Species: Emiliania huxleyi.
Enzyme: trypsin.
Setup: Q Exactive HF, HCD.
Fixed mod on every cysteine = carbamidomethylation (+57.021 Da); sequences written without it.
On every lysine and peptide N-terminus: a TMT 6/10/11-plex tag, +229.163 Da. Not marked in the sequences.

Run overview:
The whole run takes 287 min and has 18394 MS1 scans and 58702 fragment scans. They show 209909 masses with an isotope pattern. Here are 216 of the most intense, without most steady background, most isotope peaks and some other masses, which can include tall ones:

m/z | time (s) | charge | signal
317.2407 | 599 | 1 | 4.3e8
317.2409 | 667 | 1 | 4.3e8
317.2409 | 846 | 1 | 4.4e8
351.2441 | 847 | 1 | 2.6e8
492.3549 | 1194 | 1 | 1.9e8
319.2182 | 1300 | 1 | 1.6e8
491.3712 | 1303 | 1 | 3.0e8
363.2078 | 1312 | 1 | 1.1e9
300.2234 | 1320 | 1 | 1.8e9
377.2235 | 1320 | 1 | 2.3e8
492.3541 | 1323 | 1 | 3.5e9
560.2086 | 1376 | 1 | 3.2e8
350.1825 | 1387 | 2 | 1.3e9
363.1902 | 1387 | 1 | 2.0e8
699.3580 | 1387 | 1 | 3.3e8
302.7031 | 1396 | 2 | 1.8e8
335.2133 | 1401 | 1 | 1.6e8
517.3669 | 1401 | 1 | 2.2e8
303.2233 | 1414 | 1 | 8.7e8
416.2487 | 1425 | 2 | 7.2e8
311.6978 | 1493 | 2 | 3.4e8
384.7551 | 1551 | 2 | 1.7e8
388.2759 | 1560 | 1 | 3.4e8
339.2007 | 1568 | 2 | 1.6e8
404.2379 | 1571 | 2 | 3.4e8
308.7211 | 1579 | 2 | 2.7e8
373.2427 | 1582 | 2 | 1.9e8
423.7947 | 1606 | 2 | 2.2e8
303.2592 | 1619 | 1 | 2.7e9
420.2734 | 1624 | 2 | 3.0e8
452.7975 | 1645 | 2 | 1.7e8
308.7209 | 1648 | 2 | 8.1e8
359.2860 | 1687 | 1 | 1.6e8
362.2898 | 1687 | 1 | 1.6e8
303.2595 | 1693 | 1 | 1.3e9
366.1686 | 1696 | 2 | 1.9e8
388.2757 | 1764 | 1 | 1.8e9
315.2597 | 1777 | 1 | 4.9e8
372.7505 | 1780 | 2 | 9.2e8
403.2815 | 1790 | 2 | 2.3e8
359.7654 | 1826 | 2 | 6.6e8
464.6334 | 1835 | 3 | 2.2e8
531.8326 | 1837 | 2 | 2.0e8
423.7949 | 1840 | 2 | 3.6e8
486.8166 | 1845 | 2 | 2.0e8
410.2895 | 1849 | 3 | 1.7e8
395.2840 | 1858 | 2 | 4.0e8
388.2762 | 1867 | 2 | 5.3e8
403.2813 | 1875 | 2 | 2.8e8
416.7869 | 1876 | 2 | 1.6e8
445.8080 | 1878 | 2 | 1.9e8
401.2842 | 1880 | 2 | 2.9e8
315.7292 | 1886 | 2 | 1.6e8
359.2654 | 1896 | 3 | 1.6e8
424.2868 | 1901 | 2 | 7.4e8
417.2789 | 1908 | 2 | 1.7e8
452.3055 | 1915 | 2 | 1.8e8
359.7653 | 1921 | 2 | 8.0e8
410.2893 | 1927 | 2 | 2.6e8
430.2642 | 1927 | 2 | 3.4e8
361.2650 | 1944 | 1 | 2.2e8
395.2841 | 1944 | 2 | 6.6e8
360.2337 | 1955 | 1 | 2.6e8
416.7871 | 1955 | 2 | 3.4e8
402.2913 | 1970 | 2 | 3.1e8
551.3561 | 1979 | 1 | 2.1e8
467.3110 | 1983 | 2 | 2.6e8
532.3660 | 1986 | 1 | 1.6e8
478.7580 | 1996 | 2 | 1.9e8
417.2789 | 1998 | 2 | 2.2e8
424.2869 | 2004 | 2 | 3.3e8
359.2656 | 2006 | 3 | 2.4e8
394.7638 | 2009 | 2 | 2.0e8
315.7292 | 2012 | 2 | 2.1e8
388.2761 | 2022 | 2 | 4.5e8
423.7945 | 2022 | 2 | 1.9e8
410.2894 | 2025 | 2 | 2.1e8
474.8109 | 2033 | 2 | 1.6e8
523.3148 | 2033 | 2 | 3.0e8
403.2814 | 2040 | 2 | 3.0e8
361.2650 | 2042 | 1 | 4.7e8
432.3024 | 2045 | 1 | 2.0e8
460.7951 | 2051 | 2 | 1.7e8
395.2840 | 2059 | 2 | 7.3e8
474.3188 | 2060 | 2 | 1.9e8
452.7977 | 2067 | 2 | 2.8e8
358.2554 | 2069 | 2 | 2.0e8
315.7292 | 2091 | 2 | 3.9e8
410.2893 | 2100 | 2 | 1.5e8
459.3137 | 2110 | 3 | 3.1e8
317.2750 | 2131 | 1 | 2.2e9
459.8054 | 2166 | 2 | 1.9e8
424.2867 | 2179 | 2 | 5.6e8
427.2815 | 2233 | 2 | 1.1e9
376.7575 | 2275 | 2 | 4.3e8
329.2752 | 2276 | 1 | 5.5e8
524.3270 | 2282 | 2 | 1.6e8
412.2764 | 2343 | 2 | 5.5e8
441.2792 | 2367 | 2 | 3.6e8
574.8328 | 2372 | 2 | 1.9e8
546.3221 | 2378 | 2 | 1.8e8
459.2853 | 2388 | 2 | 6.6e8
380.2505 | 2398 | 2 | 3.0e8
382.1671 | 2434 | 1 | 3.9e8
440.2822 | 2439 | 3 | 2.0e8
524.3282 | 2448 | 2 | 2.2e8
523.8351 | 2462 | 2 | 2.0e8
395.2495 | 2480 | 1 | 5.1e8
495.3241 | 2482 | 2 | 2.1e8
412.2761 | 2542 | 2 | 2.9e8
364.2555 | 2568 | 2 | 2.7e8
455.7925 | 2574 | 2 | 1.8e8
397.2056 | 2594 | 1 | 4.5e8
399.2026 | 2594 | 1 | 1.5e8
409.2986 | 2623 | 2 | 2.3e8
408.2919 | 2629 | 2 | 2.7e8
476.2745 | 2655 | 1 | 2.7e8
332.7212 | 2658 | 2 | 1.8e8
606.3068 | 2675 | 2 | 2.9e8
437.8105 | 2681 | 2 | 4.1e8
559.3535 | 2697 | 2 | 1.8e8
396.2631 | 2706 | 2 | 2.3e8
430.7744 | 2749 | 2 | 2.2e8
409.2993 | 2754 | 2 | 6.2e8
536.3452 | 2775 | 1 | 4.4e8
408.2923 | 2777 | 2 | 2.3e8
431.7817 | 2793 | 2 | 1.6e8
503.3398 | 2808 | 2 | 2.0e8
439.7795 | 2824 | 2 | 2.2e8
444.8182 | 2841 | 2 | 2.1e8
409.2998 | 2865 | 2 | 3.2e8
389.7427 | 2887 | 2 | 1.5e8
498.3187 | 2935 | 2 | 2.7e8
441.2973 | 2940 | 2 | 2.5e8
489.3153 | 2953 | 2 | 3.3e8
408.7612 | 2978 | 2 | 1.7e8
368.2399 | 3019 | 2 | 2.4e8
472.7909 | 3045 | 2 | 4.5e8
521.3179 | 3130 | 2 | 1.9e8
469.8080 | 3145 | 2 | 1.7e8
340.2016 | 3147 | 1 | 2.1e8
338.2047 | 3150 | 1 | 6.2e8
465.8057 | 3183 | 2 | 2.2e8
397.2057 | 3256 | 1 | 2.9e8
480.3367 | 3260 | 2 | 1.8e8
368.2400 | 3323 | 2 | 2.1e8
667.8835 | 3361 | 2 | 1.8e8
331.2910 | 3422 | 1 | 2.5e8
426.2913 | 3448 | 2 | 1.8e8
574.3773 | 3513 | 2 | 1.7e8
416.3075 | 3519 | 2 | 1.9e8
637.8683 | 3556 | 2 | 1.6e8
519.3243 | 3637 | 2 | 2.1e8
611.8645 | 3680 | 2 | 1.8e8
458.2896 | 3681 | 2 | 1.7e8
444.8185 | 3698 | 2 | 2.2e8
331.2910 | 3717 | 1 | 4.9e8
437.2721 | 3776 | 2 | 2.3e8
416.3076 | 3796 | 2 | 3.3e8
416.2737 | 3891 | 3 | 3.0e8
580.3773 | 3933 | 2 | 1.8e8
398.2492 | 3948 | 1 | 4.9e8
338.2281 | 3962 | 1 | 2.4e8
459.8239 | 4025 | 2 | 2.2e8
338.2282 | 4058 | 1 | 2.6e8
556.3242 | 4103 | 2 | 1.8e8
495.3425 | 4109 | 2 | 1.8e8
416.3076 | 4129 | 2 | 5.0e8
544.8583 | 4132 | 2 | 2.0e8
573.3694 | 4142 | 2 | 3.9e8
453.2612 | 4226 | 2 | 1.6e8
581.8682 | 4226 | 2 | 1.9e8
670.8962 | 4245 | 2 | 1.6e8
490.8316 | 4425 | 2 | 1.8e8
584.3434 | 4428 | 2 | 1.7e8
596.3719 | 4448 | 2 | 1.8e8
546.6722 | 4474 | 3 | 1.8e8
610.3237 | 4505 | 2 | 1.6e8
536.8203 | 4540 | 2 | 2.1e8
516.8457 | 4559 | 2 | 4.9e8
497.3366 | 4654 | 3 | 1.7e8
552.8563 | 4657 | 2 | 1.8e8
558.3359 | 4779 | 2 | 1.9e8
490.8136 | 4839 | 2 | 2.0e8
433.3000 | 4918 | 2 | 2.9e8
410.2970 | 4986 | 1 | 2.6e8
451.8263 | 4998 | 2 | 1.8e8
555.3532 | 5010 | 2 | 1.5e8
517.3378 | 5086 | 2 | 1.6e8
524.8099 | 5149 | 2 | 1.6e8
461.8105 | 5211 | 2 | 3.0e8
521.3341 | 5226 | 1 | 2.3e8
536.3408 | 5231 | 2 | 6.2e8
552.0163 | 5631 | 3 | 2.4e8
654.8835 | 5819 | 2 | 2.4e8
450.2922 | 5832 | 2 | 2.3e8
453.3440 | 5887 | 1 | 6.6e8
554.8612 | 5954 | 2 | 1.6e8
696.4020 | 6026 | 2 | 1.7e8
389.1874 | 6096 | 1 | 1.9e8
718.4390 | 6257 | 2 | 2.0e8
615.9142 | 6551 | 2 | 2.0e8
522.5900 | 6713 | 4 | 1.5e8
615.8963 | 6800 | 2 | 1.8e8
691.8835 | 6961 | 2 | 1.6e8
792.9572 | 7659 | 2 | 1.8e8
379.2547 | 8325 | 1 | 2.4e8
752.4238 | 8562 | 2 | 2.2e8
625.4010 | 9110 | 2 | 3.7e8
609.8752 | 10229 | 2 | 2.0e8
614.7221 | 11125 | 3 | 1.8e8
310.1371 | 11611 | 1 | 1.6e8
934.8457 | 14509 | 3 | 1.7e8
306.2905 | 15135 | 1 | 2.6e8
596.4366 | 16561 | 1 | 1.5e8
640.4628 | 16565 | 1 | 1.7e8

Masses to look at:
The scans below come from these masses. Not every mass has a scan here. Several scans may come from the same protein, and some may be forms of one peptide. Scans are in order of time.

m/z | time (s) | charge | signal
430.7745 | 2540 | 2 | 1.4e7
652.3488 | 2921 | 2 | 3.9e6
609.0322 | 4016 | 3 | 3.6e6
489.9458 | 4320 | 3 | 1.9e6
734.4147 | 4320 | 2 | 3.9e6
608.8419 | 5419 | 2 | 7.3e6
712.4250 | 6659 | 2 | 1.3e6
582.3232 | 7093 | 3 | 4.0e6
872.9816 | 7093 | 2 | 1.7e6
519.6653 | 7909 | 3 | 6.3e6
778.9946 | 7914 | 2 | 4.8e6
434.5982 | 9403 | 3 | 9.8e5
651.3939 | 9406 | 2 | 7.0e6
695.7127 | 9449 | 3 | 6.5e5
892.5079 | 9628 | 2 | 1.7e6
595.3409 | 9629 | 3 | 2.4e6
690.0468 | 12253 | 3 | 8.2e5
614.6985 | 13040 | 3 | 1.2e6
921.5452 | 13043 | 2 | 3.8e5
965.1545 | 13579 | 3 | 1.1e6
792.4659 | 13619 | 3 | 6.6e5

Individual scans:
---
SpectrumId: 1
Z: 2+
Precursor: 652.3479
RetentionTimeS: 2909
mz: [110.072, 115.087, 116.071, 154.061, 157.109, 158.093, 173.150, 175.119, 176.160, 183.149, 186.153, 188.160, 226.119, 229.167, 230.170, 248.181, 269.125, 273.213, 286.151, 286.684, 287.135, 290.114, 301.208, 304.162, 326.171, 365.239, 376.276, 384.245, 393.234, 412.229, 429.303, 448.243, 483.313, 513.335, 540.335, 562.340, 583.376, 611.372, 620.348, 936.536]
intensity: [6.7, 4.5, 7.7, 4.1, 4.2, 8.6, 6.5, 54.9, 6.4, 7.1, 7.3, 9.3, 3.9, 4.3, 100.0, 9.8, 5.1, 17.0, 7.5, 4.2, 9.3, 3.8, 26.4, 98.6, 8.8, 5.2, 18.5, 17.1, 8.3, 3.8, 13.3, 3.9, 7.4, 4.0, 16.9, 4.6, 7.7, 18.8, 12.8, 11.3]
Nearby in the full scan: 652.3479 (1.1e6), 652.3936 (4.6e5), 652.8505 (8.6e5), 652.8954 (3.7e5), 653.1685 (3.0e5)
Shortlist:
- AM(ox)VGAPIDER, probability 0.60
- none of these, probability 0.40
Protein: Carbamoyl phosphate synthase arginine-specific large chain (EHUX00137_LOCUS19680, A0A7S3WED0), if the peptide is right
Ions assigned:
| m/z | ion |
|---|---|
| 157.109 | y1-H2O+ |
| 158.093 | y1-NH3+ |
| 175.119 | y1+ |
| 226.119 | int GAP |
| 230.170 | tag ion |
| 273.213 | a1+ |
| 286.151 | y2-H2O+ |
| 287.135 | y2-NH3+ |
| 301.208 | b1+ |
| 304.162 | y2+ |
| 326.171 | int PID |
| 384.245 | b2-CH4SO+ |
| 448.243 | b2+ |
| 483.313 | b3-CH4SO+ |
| 540.335 | b4-CH4SO+ |
| 611.372 | b5-CH4SO+ |
| 620.348 | precursor-CH4SO++ |
| 936.536 | b8-CH4SO+ |

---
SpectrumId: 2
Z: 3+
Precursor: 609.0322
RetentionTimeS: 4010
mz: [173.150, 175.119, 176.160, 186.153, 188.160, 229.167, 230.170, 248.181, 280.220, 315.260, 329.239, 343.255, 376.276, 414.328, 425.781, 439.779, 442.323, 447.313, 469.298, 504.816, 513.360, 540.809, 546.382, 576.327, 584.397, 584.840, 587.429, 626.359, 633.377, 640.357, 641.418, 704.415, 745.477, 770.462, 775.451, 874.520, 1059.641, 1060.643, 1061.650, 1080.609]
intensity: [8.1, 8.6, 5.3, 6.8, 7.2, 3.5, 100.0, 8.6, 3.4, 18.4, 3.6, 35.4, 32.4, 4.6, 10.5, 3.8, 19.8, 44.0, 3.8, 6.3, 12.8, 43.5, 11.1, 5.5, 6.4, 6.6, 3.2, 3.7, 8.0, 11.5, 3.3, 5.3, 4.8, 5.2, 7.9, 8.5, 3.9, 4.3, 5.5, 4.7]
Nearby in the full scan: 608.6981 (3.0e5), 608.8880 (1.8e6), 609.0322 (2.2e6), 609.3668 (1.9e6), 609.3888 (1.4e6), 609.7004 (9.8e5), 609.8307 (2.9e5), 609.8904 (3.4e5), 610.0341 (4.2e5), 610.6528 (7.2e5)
Shortlist:
- KSGFSDAQVAK, probability 0.99
Protein: Carbamoyl phosphate synthase arginine-specific large chain (EHUX00137_LOCUS19680, A0A7S3WED0)
Ions assigned:
| m/z | ion |
|---|---|
| 230.170 | tag ion |
| 376.276 | y1+ |
| 439.779 | b4++ |
| 447.313 | y2+ |
| 540.809 | b6++ |
| 546.382 | y3+ |
| 576.327 | b7++ |
| 587.429 | b1+ |
| 640.357 | b8++ |
| 745.477 | y5+ |
| 1080.609 | b6+ |
Another precursor seems to contribute: LVAAGEAK, charge 2, m/z 608.89; its peaks: b2+ 442.323, b3+ 513.360, b4+ 584.397, y4+ 633.377, b5+ 641.418, y5+ 704.415, b6+ 770.462, y6+ 775.451, y7+ 874.520

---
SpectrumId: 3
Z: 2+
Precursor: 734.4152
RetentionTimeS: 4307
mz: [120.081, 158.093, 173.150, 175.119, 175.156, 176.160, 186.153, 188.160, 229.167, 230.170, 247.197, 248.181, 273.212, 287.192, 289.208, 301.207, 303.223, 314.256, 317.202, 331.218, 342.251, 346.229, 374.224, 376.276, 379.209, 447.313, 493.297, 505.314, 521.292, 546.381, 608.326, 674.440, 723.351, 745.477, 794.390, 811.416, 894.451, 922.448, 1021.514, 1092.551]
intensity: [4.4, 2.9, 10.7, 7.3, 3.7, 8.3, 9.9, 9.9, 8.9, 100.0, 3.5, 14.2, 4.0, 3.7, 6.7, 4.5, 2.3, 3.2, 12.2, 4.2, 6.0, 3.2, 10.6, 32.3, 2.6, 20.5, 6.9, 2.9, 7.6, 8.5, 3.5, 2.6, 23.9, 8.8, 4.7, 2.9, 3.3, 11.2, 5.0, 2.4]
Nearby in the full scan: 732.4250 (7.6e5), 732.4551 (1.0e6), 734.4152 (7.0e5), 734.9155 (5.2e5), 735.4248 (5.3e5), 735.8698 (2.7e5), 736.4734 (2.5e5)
Against scan 2, the neutral mass is about 357.26 Da lighter. The peaks in common include scan 2's y1+, y2+, y3+ and y5+. Shifted by that mass: scan 2's b6+ to 723.351 (b5+ here).
Shortlist:
- SGFSDAQVAK, probability 0.99
Protein: Carbamoyl phosphate synthase arginine-specific large chain (EHUX00137_LOCUS19680, A0A7S3WED0)
Ions assigned:
| m/z | ion |
|---|---|
| 120.081 | F immonium |
| 230.170 | tag ion |
| 289.208 | a1+ |
| 317.202 | b1+ |
| 346.229 | a2+ |
| 374.224 | b2+ |
| 376.276 | y1+ |
| 447.313 | y2+ |
| 493.297 | a3+ |
| 521.292 | b3+ |
| 546.381 | y3+ |
| 608.326 | b4+ |
| 674.440 | y4+ |
| 723.351 | b5+ |
| 745.477 | y5+ |
| 794.390 | b6+ |
| 894.451 | a7+ |
| 922.448 | b7+ |
| 1021.514 | b8+ |
| 1092.551 | b9+ |

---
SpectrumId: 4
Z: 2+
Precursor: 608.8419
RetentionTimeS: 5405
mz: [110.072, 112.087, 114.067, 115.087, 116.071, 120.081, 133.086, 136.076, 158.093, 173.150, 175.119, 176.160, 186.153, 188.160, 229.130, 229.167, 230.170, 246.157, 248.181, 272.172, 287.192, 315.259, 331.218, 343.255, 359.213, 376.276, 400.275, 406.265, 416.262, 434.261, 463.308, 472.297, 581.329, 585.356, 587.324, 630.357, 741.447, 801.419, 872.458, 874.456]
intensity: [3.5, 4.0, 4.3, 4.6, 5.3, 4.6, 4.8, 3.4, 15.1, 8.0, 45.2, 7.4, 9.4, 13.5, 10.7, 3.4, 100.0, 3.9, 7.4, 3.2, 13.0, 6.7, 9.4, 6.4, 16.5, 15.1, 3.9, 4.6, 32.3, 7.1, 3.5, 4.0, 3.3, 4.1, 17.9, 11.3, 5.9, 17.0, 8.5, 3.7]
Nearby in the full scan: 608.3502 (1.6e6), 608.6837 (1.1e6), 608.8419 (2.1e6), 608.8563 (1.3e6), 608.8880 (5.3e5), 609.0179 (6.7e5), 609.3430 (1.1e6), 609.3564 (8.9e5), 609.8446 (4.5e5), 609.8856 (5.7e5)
Shortlist:
- EIDVDAVAR, probability 0.99
Protein: Carbamoyl phosphate synthase arginine-specific large chain (EHUX00137_LOCUS19680, A0A7S3WED0)
Ions assigned:
| m/z | ion |
|---|---|
| 112.087 | R-NH3 immonium |
| 158.093 | y1-NH3+ |
| 175.119 | y1+ |
| 229.130 | y2-NH3+ |
| 230.170 | tag ion |
| 246.157 | y2+ |
| 331.218 | a1+ |
| 359.213 | b1+ |
| 416.262 | y4+ |
| 472.297 | b2+ |
| 587.324 | b3+ |
| 630.357 | y6+ |
| 801.419 | b5+ |
| 872.458 | b6+ |

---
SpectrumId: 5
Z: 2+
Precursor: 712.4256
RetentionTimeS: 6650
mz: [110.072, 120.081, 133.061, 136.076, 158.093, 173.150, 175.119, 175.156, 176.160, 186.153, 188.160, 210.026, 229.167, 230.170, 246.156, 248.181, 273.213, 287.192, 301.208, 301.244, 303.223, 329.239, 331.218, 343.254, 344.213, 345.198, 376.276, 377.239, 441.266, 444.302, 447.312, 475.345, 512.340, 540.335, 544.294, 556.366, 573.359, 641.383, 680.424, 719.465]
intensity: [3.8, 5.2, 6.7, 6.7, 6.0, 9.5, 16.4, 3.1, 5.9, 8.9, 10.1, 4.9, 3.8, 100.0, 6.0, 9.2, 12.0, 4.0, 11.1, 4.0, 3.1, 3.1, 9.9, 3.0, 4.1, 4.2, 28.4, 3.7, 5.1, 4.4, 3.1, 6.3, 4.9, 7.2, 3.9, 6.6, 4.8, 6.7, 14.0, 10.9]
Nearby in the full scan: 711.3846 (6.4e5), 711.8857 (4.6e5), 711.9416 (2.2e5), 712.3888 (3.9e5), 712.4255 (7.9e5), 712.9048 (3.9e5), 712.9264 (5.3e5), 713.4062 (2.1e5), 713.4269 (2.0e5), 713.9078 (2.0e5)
Shortlist:
- AM(ox)GVTPFVK, probability 0.60
- none of these, probability 0.40
Protein: Carbamoyl phosphate synthase arginine-specific large chain (EHUX00137_LOCUS19680, A0A7S3WED0), if the peptide is right
Ions assigned:
| m/z | ion |
|---|---|
| 120.081 | F immonium |
| 230.170 | tag ion |
| 273.213 | a1+ |
| 301.208 | b1+ |
| 376.276 | y1+ |
| 441.266 | b3-CH4SO+ |
| 475.345 | y2+ |
| 540.335 | b4-CH4SO+ |
| 641.383 | b5-CH4SO+ |
| 680.424 | precursor-CH4SO++ |
| 719.465 | y4+ |

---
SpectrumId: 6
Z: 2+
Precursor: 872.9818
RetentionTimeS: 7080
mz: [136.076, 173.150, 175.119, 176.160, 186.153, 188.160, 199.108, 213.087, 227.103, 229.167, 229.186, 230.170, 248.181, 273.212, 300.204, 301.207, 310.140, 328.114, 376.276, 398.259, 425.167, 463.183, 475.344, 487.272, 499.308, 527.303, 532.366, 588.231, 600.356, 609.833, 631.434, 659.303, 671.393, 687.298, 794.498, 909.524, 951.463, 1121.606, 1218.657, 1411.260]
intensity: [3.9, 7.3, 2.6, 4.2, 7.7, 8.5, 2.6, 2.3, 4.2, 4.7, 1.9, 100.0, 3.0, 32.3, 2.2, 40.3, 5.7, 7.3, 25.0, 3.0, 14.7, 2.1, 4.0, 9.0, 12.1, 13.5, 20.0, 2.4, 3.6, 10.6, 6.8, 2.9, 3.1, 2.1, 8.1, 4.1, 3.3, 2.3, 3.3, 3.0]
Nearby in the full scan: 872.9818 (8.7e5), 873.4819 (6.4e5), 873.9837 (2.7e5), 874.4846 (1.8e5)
Shortlist:
- APEPPDDYVGVK, probability 0.99
Protein: Carbamoyl phosphate synthase arginine-specific large chain (EHUX00137_LOCUS19680, A0A7S3WED0) (or a close relative)
Ions assigned:
| m/z | ion |
|---|---|
| 136.076 | Y immonium |
| 199.108 | int PE-CO |
| 213.087 | int PD |
| 227.103 | int PE |
| 230.170 | tag ion |
| 273.212 | a1+ |
| 301.207 | b1+ |
| 310.140 | int PPD |
| 328.114 | int PDD |
| 376.276 | y1+ |
| 398.259 | b2+ |
| 425.167 | int PPDD |
| 475.344 | y2+ |
| 499.308 | a3+ |
| 527.303 | b3+ |
| 532.366 | y3+ |
| 588.231 | int PPDDY |
| 609.833 | y9++ |
| 631.434 | y4+ |
| 687.298 | int PPDDYV |
| 794.498 | y5+ |
| 909.524 | y6+ |
| 951.463 | b7+ |
| 1121.606 | y8+ |
| 1218.657 | y9+ |

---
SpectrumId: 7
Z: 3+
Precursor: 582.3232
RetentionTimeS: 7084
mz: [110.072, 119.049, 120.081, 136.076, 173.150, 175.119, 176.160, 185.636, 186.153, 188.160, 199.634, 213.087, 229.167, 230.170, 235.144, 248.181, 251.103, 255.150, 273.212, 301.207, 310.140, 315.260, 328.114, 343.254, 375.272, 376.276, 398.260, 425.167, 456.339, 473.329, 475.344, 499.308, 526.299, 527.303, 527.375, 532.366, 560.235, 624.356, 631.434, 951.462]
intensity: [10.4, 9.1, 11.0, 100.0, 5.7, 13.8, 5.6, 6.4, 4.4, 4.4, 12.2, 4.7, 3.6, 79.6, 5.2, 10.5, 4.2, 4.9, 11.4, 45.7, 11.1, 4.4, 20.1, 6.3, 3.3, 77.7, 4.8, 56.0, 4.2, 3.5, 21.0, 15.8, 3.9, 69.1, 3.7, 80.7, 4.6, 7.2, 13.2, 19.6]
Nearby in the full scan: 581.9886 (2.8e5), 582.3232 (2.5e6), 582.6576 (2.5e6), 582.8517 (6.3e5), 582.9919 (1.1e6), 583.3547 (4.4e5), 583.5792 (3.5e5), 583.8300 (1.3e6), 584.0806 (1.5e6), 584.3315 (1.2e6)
Same neutral mass as scan 6, in a different charge state and at about the same time. The peaks in common include that scan's b1+, b2+, b3+, b7+, y1+, y2+, y3+ and y4+.
Shortlist:
- APEPPDDYVGVK, probability 0.99
Protein: Carbamoyl phosphate synthase arginine-specific large chain (EHUX00137_LOCUS19680, A0A7S3WED0) (or a close relative)
Ions assigned:
| m/z | ion |
|---|---|
| 136.076 | Y immonium |
| 213.087 | int PD |
| 230.170 | tag ion |
| 273.212 | a1+ |
| 301.207 | b1+ |
| 310.140 | int PPD |
| 328.114 | int PDD |
| 376.276 | y1+ |
| 398.260 | b2+ |
| 425.167 | int PPDD |
| 475.344 | y2+ |
| 499.308 | a3+ |
| 527.303 | b3+ |
| 532.366 | y3+ |
| 624.356 | b4+ |
| 631.434 | y4+ |
| 951.462 | b7+ |

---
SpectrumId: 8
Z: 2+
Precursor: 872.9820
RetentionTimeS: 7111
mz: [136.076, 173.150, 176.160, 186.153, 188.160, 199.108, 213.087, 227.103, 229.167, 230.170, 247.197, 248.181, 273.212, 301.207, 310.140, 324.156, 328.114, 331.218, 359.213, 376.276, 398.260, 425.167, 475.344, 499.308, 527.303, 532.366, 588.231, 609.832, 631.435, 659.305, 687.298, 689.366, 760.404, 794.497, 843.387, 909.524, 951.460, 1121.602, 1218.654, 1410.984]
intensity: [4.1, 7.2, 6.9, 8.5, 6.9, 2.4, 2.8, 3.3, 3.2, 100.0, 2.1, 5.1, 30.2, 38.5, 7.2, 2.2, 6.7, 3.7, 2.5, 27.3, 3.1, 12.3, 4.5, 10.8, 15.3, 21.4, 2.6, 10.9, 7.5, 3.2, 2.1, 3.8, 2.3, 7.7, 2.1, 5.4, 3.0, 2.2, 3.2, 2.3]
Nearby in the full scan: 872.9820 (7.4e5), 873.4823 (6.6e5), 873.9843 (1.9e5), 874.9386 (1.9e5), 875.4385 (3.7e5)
The same precursor as scan 6. Shared peaks include that scan's y2+, y3+, y4+, y5+, y6+, y8+, y9+ and y9++.
Shortlist:
- APEPPDDYVGVK, probability 0.99
Protein: Carbamoyl phosphate synthase arginine-specific large chain (EHUX00137_LOCUS19680, A0A7S3WED0) (or a close relative)
Ions assigned:
| m/z | ion |
|---|---|
| 136.076 | Y immonium |
| 199.108 | int PE-CO |
| 213.087 | int PD |
| 227.103 | int PE |
| 230.170 | tag ion |
| 273.212 | a1+ |
| 301.207 | b1+ |
| 310.140 | int PPD |
| 324.156 | int PEP |
| 328.114 | int PDD |
| 376.276 | y1+ |
| 398.260 | b2+ |
| 425.167 | int PPDD |
| 475.344 | y2+ |
| 499.308 | a3+ |
| 527.303 | b3+ |
| 532.366 | y3+ |
| 588.231 | int PPDDY |
| 609.832 | y9++ |
| 631.435 | y4+ |
| 687.298 | int PPDDYV |
| 794.497 | y5+ |
| 909.524 | y6+ |
| 951.460 | b7+ |
| 1121.602 | y8+ |
| 1218.654 | y9+ |

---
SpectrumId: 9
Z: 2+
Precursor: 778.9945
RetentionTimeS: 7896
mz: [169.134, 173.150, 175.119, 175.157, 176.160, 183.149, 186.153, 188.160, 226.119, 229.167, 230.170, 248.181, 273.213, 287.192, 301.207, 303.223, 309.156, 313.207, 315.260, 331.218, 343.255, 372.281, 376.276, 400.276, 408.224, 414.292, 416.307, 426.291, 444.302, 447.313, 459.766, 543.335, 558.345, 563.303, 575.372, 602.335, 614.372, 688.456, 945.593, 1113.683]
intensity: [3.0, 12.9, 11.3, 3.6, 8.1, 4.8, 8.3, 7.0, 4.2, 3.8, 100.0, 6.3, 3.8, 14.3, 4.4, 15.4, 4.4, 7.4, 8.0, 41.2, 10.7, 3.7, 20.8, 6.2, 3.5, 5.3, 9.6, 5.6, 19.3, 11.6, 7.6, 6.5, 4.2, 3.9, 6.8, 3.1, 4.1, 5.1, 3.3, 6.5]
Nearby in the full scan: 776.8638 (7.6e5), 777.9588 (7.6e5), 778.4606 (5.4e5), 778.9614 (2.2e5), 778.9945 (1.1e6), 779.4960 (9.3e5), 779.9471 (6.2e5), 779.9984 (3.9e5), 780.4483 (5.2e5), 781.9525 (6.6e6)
Shortlist:
- TLPAGTVLQAK, probability 0.99
Protein: Carbamoyl phosphate synthase arginine-specific large chain (EHUX00137_LOCUS19680, A0A7S3WED0)
Ions assigned:
| m/z | ion |
|---|---|
| 226.119 | int PAG |
| 230.170 | tag ion |
| 303.223 | a1+ |
| 331.218 | b1+ |
| 376.276 | y1+ |
| 416.307 | a2+ |
| 426.291 | b2-H2O+ |
| 444.302 | b2+ |
| 447.313 | y2+ |
| 558.345 | y3-NH3+ |
| 575.372 | y3+ |
| 688.456 | y4+ |
| 945.593 | y7+ |
| 1113.683 | y9+ |

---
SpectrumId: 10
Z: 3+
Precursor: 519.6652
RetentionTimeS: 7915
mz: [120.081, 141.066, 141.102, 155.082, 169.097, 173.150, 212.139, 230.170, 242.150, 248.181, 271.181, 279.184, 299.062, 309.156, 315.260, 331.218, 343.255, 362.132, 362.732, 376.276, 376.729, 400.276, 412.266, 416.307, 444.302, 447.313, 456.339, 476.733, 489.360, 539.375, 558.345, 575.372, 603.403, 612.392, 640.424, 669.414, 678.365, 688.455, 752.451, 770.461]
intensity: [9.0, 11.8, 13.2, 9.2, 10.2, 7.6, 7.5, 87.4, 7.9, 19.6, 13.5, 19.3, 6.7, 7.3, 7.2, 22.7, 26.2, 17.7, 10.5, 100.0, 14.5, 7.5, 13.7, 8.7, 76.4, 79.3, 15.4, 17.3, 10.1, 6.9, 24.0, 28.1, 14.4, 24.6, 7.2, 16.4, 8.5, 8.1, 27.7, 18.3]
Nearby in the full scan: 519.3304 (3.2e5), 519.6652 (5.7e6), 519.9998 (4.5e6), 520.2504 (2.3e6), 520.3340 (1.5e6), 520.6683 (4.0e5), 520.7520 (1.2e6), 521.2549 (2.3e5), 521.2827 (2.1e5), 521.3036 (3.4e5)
Same neutral mass as scan 9, in a different charge state and at about the same time. Recurring here: that scan's b1+, b2+, y1+, y2+, y3+ and y4+.
Shortlist:
- TLPAGTVLQAK, probability 0.99
Protein: Carbamoyl phosphate synthase arginine-specific large chain (EHUX00137_LOCUS19680, A0A7S3WED0)
Ions assigned:
| m/z | ion |
|---|---|
| 141.102 | int PA-CO |
| 169.097 | int PA |
| 230.170 | tag ion |
| 242.150 | int LQ |
| 331.218 | b1+ |
| 376.276 | y1+ |
| 416.307 | a2+ |
| 444.302 | b2+ |
| 447.313 | y2+ |
| 558.345 | y3-NH3+ |
| 575.372 | y3+ |
| 612.392 | b4+ |
| 669.414 | b5+ |
| 688.455 | y4+ |
| 752.451 | b6-H2O+ |
| 770.461 | b6+ |

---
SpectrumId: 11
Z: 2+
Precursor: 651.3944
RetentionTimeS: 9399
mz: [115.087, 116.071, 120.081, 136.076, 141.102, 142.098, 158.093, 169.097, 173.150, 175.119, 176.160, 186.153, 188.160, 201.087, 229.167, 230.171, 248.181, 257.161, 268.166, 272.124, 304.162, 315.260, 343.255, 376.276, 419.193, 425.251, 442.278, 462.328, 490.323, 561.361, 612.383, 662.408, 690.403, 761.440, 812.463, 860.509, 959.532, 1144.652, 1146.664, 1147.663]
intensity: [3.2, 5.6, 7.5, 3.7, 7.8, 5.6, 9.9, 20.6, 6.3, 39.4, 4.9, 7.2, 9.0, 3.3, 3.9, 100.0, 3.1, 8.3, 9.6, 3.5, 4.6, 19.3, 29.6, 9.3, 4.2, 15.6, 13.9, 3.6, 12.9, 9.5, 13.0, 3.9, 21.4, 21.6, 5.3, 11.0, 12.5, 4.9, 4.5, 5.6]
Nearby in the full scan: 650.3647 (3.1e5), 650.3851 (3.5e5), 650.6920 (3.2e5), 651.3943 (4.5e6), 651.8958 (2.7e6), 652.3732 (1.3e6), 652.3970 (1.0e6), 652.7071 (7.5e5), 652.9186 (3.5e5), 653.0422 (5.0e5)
Shortlist:
- LFAEAVPAVR, probability 0.99
Protein: Carbamoyl phosphate synthase arginine-specific large chain (EHUX00137_LOCUS19680, A0A7S3WED0)
Ions assigned:
| m/z | ion |
|---|---|
| 120.081 | F immonium |
| 141.102 | int PA-CO |
| 158.093 | y1-NH3+ |
| 169.097 | int PA |
| 175.119 | y1+ |
| 201.087 | int AE |
| 230.171 | tag ion |
| 257.161 | y2-NH3+ |
| 268.166 | int AVP |
| 272.124 | int AEA |
| 315.260 | a1+ |
| 343.255 | b1+ |
| 419.193 | int FAEA |
| 425.251 | y4-NH3+ |
| 442.278 | y4+ |
| 462.328 | a2+ |
| 490.323 | b2+ |
| 561.361 | b3+ |
| 612.383 | y6+ |
| 662.408 | a4+ |
| 690.403 | b4+ |
| 761.440 | b5+ |
| 812.463 | y8+ |
| 860.509 | b6+ |
| 959.532 | y9+ |

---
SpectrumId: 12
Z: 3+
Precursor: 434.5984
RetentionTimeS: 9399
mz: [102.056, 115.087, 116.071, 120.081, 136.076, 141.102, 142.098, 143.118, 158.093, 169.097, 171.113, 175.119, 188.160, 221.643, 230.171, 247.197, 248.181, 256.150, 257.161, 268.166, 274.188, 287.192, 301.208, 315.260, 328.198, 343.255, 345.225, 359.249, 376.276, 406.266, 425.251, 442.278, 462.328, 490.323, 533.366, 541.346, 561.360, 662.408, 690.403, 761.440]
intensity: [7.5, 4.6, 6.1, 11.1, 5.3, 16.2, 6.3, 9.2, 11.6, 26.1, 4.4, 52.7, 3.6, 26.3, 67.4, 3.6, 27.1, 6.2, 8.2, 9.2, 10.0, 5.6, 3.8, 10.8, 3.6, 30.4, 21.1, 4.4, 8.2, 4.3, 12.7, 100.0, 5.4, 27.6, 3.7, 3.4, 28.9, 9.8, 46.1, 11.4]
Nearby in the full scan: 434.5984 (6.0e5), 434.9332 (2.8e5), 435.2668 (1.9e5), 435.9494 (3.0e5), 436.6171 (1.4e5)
The same neutral mass as scan 11, at another charge and at about the same time. Shared peaks include that scan's b1+, b2+, b3+, b4+, b5+, y1+ and y4+.
Shortlist:
- LFAEAVPAVR, probability 0.99
Protein: Carbamoyl phosphate synthase arginine-specific large chain (EHUX00137_LOCUS19680, A0A7S3WED0)
Ions assigned:
| m/z | ion |
|---|---|
| 102.056 | E immonium |
| 120.081 | F immonium |
| 141.102 | int PA-CO |
| 143.118 | int AV-CO |
| 158.093 | y1-NH3+ |
| 169.097 | int PA |
| 171.113 | int AV |
| 175.119 | y1+ |
| 221.643 | y4++ |
| 230.171 | tag ion |
| 257.161 | y2-NH3+ |
| 268.166 | int AVP |
| 274.188 | y2+ |
| 315.260 | a1+ |
| 328.198 | y3-NH3+ |
| 343.255 | b1+ |
| 345.225 | y3+ |
| 425.251 | y4-NH3+ |
| 442.278 | y4+ |
| 462.328 | a2+ |
| 490.323 | b2+ |
| 533.366 | a3+ |
| 541.346 | y5+ |
| 561.360 | b3+ |
| 662.408 | a4+ |
| 690.403 | b4+ |
| 761.440 | b5+ |

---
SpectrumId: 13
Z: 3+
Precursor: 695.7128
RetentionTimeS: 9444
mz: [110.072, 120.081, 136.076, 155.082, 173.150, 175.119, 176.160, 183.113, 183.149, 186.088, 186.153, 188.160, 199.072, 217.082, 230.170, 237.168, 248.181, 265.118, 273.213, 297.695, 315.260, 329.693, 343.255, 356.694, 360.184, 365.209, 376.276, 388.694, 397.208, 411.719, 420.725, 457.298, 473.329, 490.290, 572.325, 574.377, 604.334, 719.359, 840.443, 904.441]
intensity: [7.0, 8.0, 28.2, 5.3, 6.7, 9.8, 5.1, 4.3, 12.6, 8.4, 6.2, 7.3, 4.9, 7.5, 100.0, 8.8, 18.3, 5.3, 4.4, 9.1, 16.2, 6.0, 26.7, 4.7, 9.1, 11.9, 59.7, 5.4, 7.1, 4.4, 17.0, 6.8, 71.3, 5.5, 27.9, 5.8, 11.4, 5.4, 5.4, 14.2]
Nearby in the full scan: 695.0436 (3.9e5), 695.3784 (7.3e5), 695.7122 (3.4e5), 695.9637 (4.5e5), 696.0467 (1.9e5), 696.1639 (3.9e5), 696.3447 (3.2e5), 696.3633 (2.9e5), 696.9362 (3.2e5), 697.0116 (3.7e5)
Shortlist:
- INDM(ox)GQILSEYTPK with an M+2 precursor, probability 0.99
Protein: Carbamoyl phosphate synthase arginine-specific large chain (EHUX00137_LOCUS19680, A0A7S3WED0)
Ions assigned:
| m/z | ion |
|---|---|
| 136.076 | Y immonium |
| 186.088 | int GQ |
| 199.072 | int SE-H2O |
| 217.082 | int SE |
| 230.170 | tag ion |
| 237.168 | y2++ |
| 265.118 | int YT |
| 315.260 | a1+ |
| 343.255 | b1+ |
| 376.276 | y1+ |
| 457.298 | b2+ |
| 473.329 | y2+ |
| 572.325 | b3+ |
| 574.377 | y3+ |
| 719.359 | b4+ |
| 840.443 | b6-CH4SO+ |
| 904.441 | b6+ |

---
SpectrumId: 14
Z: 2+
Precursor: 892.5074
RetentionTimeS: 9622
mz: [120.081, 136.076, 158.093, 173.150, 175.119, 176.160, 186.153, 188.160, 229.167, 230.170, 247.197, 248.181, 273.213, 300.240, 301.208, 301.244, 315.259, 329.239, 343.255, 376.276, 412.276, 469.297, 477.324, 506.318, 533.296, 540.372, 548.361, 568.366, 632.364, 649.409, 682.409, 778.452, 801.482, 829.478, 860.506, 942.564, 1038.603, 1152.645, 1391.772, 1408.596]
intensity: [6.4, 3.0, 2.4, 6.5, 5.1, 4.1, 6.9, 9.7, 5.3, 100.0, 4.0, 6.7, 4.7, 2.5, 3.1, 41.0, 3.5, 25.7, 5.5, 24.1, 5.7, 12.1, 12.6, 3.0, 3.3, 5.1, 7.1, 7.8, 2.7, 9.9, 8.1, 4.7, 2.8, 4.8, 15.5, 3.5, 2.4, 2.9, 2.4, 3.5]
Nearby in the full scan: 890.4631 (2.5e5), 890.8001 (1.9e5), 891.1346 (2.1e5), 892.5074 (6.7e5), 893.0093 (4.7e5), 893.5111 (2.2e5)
Shortlist:
- VM(ox)GVNFIETATK, probability 0.99
Protein: Carbamoyl phosphate synthase arginine-specific large chain (EHUX00137_LOCUS19680, A0A7S3WED0)
Ions assigned:
| m/z | ion |
|---|---|
| 120.081 | F immonium |
| 230.170 | tag ion |
| 301.244 | a1+ |
| 329.239 | b1+ |
| 376.276 | y1+ |
| 412.276 | b2-CH4SO+ |
| 469.297 | b3-CH4SO+ |
| 477.324 | y2+ |
| 533.296 | b3+ |
| 548.361 | y3+ |
| 568.366 | b4-CH4SO+ |
| 632.364 | b4+ |
| 649.409 | y4+ |
| 682.409 | b5-CH4SO+ |
| 778.452 | y5+ |
| 829.478 | b6-CH4SO+ |
| 860.506 | precursor-CH4SO++ |
| 942.564 | b7-CH4SO+ |
| 1038.603 | y7+ |
| 1152.645 | y8+ |
| 1391.772 | y11-CH4SO+ |

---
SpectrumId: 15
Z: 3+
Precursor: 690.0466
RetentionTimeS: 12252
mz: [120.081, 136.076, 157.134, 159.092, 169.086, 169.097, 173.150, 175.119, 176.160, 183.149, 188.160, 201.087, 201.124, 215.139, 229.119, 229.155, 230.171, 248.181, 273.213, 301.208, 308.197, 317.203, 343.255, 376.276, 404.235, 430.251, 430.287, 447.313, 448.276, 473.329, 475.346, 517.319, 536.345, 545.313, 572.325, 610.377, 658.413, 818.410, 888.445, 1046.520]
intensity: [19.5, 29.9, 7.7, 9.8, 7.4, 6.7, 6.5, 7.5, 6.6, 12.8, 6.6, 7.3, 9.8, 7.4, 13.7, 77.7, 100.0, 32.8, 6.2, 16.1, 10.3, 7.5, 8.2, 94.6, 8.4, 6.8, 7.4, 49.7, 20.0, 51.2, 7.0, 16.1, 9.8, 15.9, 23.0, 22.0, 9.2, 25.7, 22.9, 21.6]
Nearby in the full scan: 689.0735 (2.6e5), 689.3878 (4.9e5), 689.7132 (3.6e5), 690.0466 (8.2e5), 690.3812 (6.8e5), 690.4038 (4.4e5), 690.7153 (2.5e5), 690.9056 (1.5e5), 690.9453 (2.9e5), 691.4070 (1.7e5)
Shortlist:
- INDMGQILSEYTPK with an M+1 precursor, probability 0.65
- none of these, probability 0.35
Protein: Carbamoyl phosphate synthase arginine-specific large chain (EHUX00137_LOCUS19680, A0A7S3WED0), if the peptide is right
Ions assigned:
| m/z | ion |
|---|---|
| 136.076 | Y immonium |
| 230.171 | tag ion |
| 343.255 | b1+ |
| 376.276 | y1+ |
| 473.329 | y2+ |
| 572.325 | b3+ |
| 888.445 | b6+ |

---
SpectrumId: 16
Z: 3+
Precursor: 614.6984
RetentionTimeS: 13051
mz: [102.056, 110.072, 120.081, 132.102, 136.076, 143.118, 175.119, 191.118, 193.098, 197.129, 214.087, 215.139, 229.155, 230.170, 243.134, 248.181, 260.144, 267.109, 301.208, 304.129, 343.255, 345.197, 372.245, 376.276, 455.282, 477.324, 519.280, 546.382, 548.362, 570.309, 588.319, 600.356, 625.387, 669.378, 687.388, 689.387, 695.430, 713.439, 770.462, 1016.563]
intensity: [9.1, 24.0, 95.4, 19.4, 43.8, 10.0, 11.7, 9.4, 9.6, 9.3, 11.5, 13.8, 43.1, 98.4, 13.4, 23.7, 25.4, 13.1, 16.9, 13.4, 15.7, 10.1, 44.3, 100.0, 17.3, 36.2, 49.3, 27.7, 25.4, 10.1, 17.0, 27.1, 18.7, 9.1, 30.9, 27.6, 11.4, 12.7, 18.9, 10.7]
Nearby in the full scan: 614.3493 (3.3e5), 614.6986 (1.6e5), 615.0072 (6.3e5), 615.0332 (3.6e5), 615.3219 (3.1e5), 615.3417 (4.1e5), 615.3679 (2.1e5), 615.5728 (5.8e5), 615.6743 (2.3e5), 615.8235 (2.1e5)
Shortlist:
- LQELGYTLFATK, probability 0.99
Protein: Carbamoyl phosphate synthase arginine-specific large chain (EHUX00137_LOCUS19680, A0A7S3WED0)
Ions assigned:
| m/z | ion |
|---|---|
| 102.056 | E immonium |
| 120.081 | F immonium |
| 136.076 | Y immonium |
| 197.129 | int TL-H2O |
| 215.139 | int TL |
| 230.170 | tag ion |
| 243.134 | int EL |
| 343.255 | b1+ |
| 376.276 | y1+ |
| 455.282 | y6++ |
| 477.324 | y2+ |
| 548.362 | y3+ |
| 600.356 | b3+ |
| 695.430 | y4+ |
| 713.439 | b4+ |
| 770.462 | b5+ |
| 1016.563 | b7-H2O+ |

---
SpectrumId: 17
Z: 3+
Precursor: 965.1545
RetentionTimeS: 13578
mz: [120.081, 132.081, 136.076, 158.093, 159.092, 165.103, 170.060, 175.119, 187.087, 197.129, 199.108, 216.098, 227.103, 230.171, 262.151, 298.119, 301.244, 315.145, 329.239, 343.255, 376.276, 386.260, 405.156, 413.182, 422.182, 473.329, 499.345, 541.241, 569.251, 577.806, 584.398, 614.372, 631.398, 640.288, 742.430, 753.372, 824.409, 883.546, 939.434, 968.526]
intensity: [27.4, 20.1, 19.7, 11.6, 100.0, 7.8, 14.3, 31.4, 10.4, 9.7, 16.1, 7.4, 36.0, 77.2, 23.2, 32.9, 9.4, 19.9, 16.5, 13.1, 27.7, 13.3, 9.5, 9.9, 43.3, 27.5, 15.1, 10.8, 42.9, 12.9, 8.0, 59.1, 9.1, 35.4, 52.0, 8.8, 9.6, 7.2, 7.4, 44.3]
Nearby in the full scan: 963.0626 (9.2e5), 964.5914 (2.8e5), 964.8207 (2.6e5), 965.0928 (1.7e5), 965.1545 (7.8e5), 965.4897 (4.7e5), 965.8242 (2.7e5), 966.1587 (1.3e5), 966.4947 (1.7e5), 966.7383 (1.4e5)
Shortlist:
- VGIDQPEWQLLTSQEDALAFCSR with an M+1 precursor, probability 0.99
Protein: Carbamoyl phosphate synthase arginine-specific large chain (EHUX00137_LOCUS19680, A0A7S3WED0)
Ions assigned:
| m/z | ion |
|---|---|
| 120.081 | F immonium |
| 158.093 | y1-NH3+ |
| 159.092 | W immonium |
| 175.119 | y1+ |
| 199.108 | int PE-CO |
| 216.098 | int SQ |
| 227.103 | int PE |
| 230.171 | tag ion |
| 262.151 | y2+ |
| 301.244 | a1+ |
| 315.145 | int WQ |
| 329.239 | b1+ |
| 386.260 | b2+ |
| 405.156 | y3-NH3+ |
| 413.182 | int PEW |
| 422.182 | y3+ |
| 499.345 | b3+ |
| 541.241 | int QPEW |
| 569.251 | y4+ |
| 614.372 | b4+ |
| 640.288 | y5+ |
| 742.430 | b5+ |
| 753.372 | y6+ |
| 824.409 | y7+ |
| 939.434 | y8+ |
| 968.526 | b7+ |

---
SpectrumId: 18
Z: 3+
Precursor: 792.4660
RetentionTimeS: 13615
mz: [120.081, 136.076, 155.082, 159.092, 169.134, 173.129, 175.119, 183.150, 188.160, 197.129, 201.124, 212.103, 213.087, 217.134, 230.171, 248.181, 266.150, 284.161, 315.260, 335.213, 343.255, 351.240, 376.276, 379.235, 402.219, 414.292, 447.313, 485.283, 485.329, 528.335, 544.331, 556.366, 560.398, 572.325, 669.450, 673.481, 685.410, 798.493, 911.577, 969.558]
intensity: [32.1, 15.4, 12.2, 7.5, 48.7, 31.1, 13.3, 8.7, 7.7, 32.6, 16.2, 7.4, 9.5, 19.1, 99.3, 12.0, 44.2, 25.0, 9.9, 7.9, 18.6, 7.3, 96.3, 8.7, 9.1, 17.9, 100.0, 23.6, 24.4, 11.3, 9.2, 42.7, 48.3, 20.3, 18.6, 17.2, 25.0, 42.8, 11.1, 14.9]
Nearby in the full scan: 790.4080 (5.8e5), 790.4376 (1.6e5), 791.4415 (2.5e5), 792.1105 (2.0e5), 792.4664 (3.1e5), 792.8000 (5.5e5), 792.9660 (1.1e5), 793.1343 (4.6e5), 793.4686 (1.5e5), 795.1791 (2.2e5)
Shortlist:
- LAAALEITGPFNM(ox)QLIAK, probability 0.99
Protein: Carbamoyl phosphate synthase arginine-specific large chain (EHUX00137_LOCUS19680, A0A7S3WED0)
Ions assigned:
| m/z | ion |
|---|---|
| 120.081 | F immonium |
| 155.082 | int GP |
| 230.171 | tag ion |
| 315.260 | a1+ |
| 343.255 | b1+ |
| 376.276 | y1+ |
| 414.292 | b2+ |
| 447.313 | y2+ |
| 485.329 | b3+ |
| 556.366 | b4+ |
| 560.398 | y3+ |
| 669.450 | b5+ |
| 673.481 | y4+ |
| 798.493 | b6+ |
| 911.577 | b7+ |

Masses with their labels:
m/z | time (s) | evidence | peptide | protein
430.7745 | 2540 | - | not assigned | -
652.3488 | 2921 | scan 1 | AM(ox)VGAPIDER (uncertain) | Carbamoyl phosphate synthase arginine-specific large chain (A0A7S3WED0), if the peptide is right
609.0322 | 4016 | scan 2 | KSGFSDAQVAK | Carbamoyl phosphate synthase arginine-specific large chain (A0A7S3WED0)
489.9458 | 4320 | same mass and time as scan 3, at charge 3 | SGFSDAQVAK | Carbamoyl phosphate synthase arginine-specific large chain (A0A7S3WED0)
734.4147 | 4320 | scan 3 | SGFSDAQVAK | Carbamoyl phosphate synthase arginine-specific large chain (A0A7S3WED0)
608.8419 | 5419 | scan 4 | EIDVDAVAR | Carbamoyl phosphate synthase arginine-specific large chain (A0A7S3WED0)
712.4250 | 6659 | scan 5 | AM(ox)GVTPFVK (uncertain) | Carbamoyl phosphate synthase arginine-specific large chain (A0A7S3WED0), if the peptide is right
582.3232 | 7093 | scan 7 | APEPPDDYVGVK | Carbamoyl phosphate synthase arginine-specific large chain (A0A7S3WED0) (or a close relative)
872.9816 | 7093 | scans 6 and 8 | APEPPDDYVGVK | Carbamoyl phosphate synthase arginine-specific large chain (A0A7S3WED0) (or a close relative)
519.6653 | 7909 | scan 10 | TLPAGTVLQAK | Carbamoyl phosphate synthase arginine-specific large chain (A0A7S3WED0)
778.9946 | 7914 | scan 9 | TLPAGTVLQAK | Carbamoyl phosphate synthase arginine-specific large chain (A0A7S3WED0)
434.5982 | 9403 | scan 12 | LFAEAVPAVR | Carbamoyl phosphate synthase arginine-specific large chain (A0A7S3WED0)
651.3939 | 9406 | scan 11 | LFAEAVPAVR | Carbamoyl phosphate synthase arginine-specific large chain (A0A7S3WED0)
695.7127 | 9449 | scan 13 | INDM(ox)GQILSEYTPK with an M+2 precursor | Carbamoyl phosphate synthase arginine-specific large chain (A0A7S3WED0)
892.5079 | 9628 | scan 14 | VM(ox)GVNFIETATK | Carbamoyl phosphate synthase arginine-specific large chain (A0A7S3WED0)
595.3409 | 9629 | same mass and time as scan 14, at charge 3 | VM(ox)GVNFIETATK | Carbamoyl phosphate synthase arginine-specific large chain (A0A7S3WED0)
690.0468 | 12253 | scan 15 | INDMGQILSEYTPK with an M+1 precursor (uncertain) | Carbamoyl phosphate synthase arginine-specific large chain (A0A7S3WED0), if the peptide is right
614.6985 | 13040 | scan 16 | LQELGYTLFATK | Carbamoyl phosphate synthase arginine-specific large chain (A0A7S3WED0)
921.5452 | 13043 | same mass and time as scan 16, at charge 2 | LQELGYTLFATK | Carbamoyl phosphate synthase arginine-specific large chain (A0A7S3WED0)
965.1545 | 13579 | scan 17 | VGIDQPEWQLLTSQEDALAFCSR with an M+1 precursor | Carbamoyl phosphate synthase arginine-specific large chain (A0A7S3WED0)
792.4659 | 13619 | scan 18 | LAAALEITGPFNM(ox)QLIAK | Carbamoyl phosphate synthase arginine-specific large chain (A0A7S3WED0)

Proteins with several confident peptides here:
- Scans 2, 3, 4, 6, 7, 8, 9, 10, 11, 12, 13, 14, 16, 17 and 18: 11 peptides of Carbamoyl phosphate synthase arginine-specific large chain (EHUX00137_LOCUS19680, A0A7S3WED0). These scans cover residues 918-953, 1133-1155, 1209-1217, 1264-1281, 1304-1315, 1326-1337, 1398-1407 and 1409-1420 of its 1531 residues. 1 of the peptides could also come from a close relative. Scans 1, 5 and 15 may belong here too.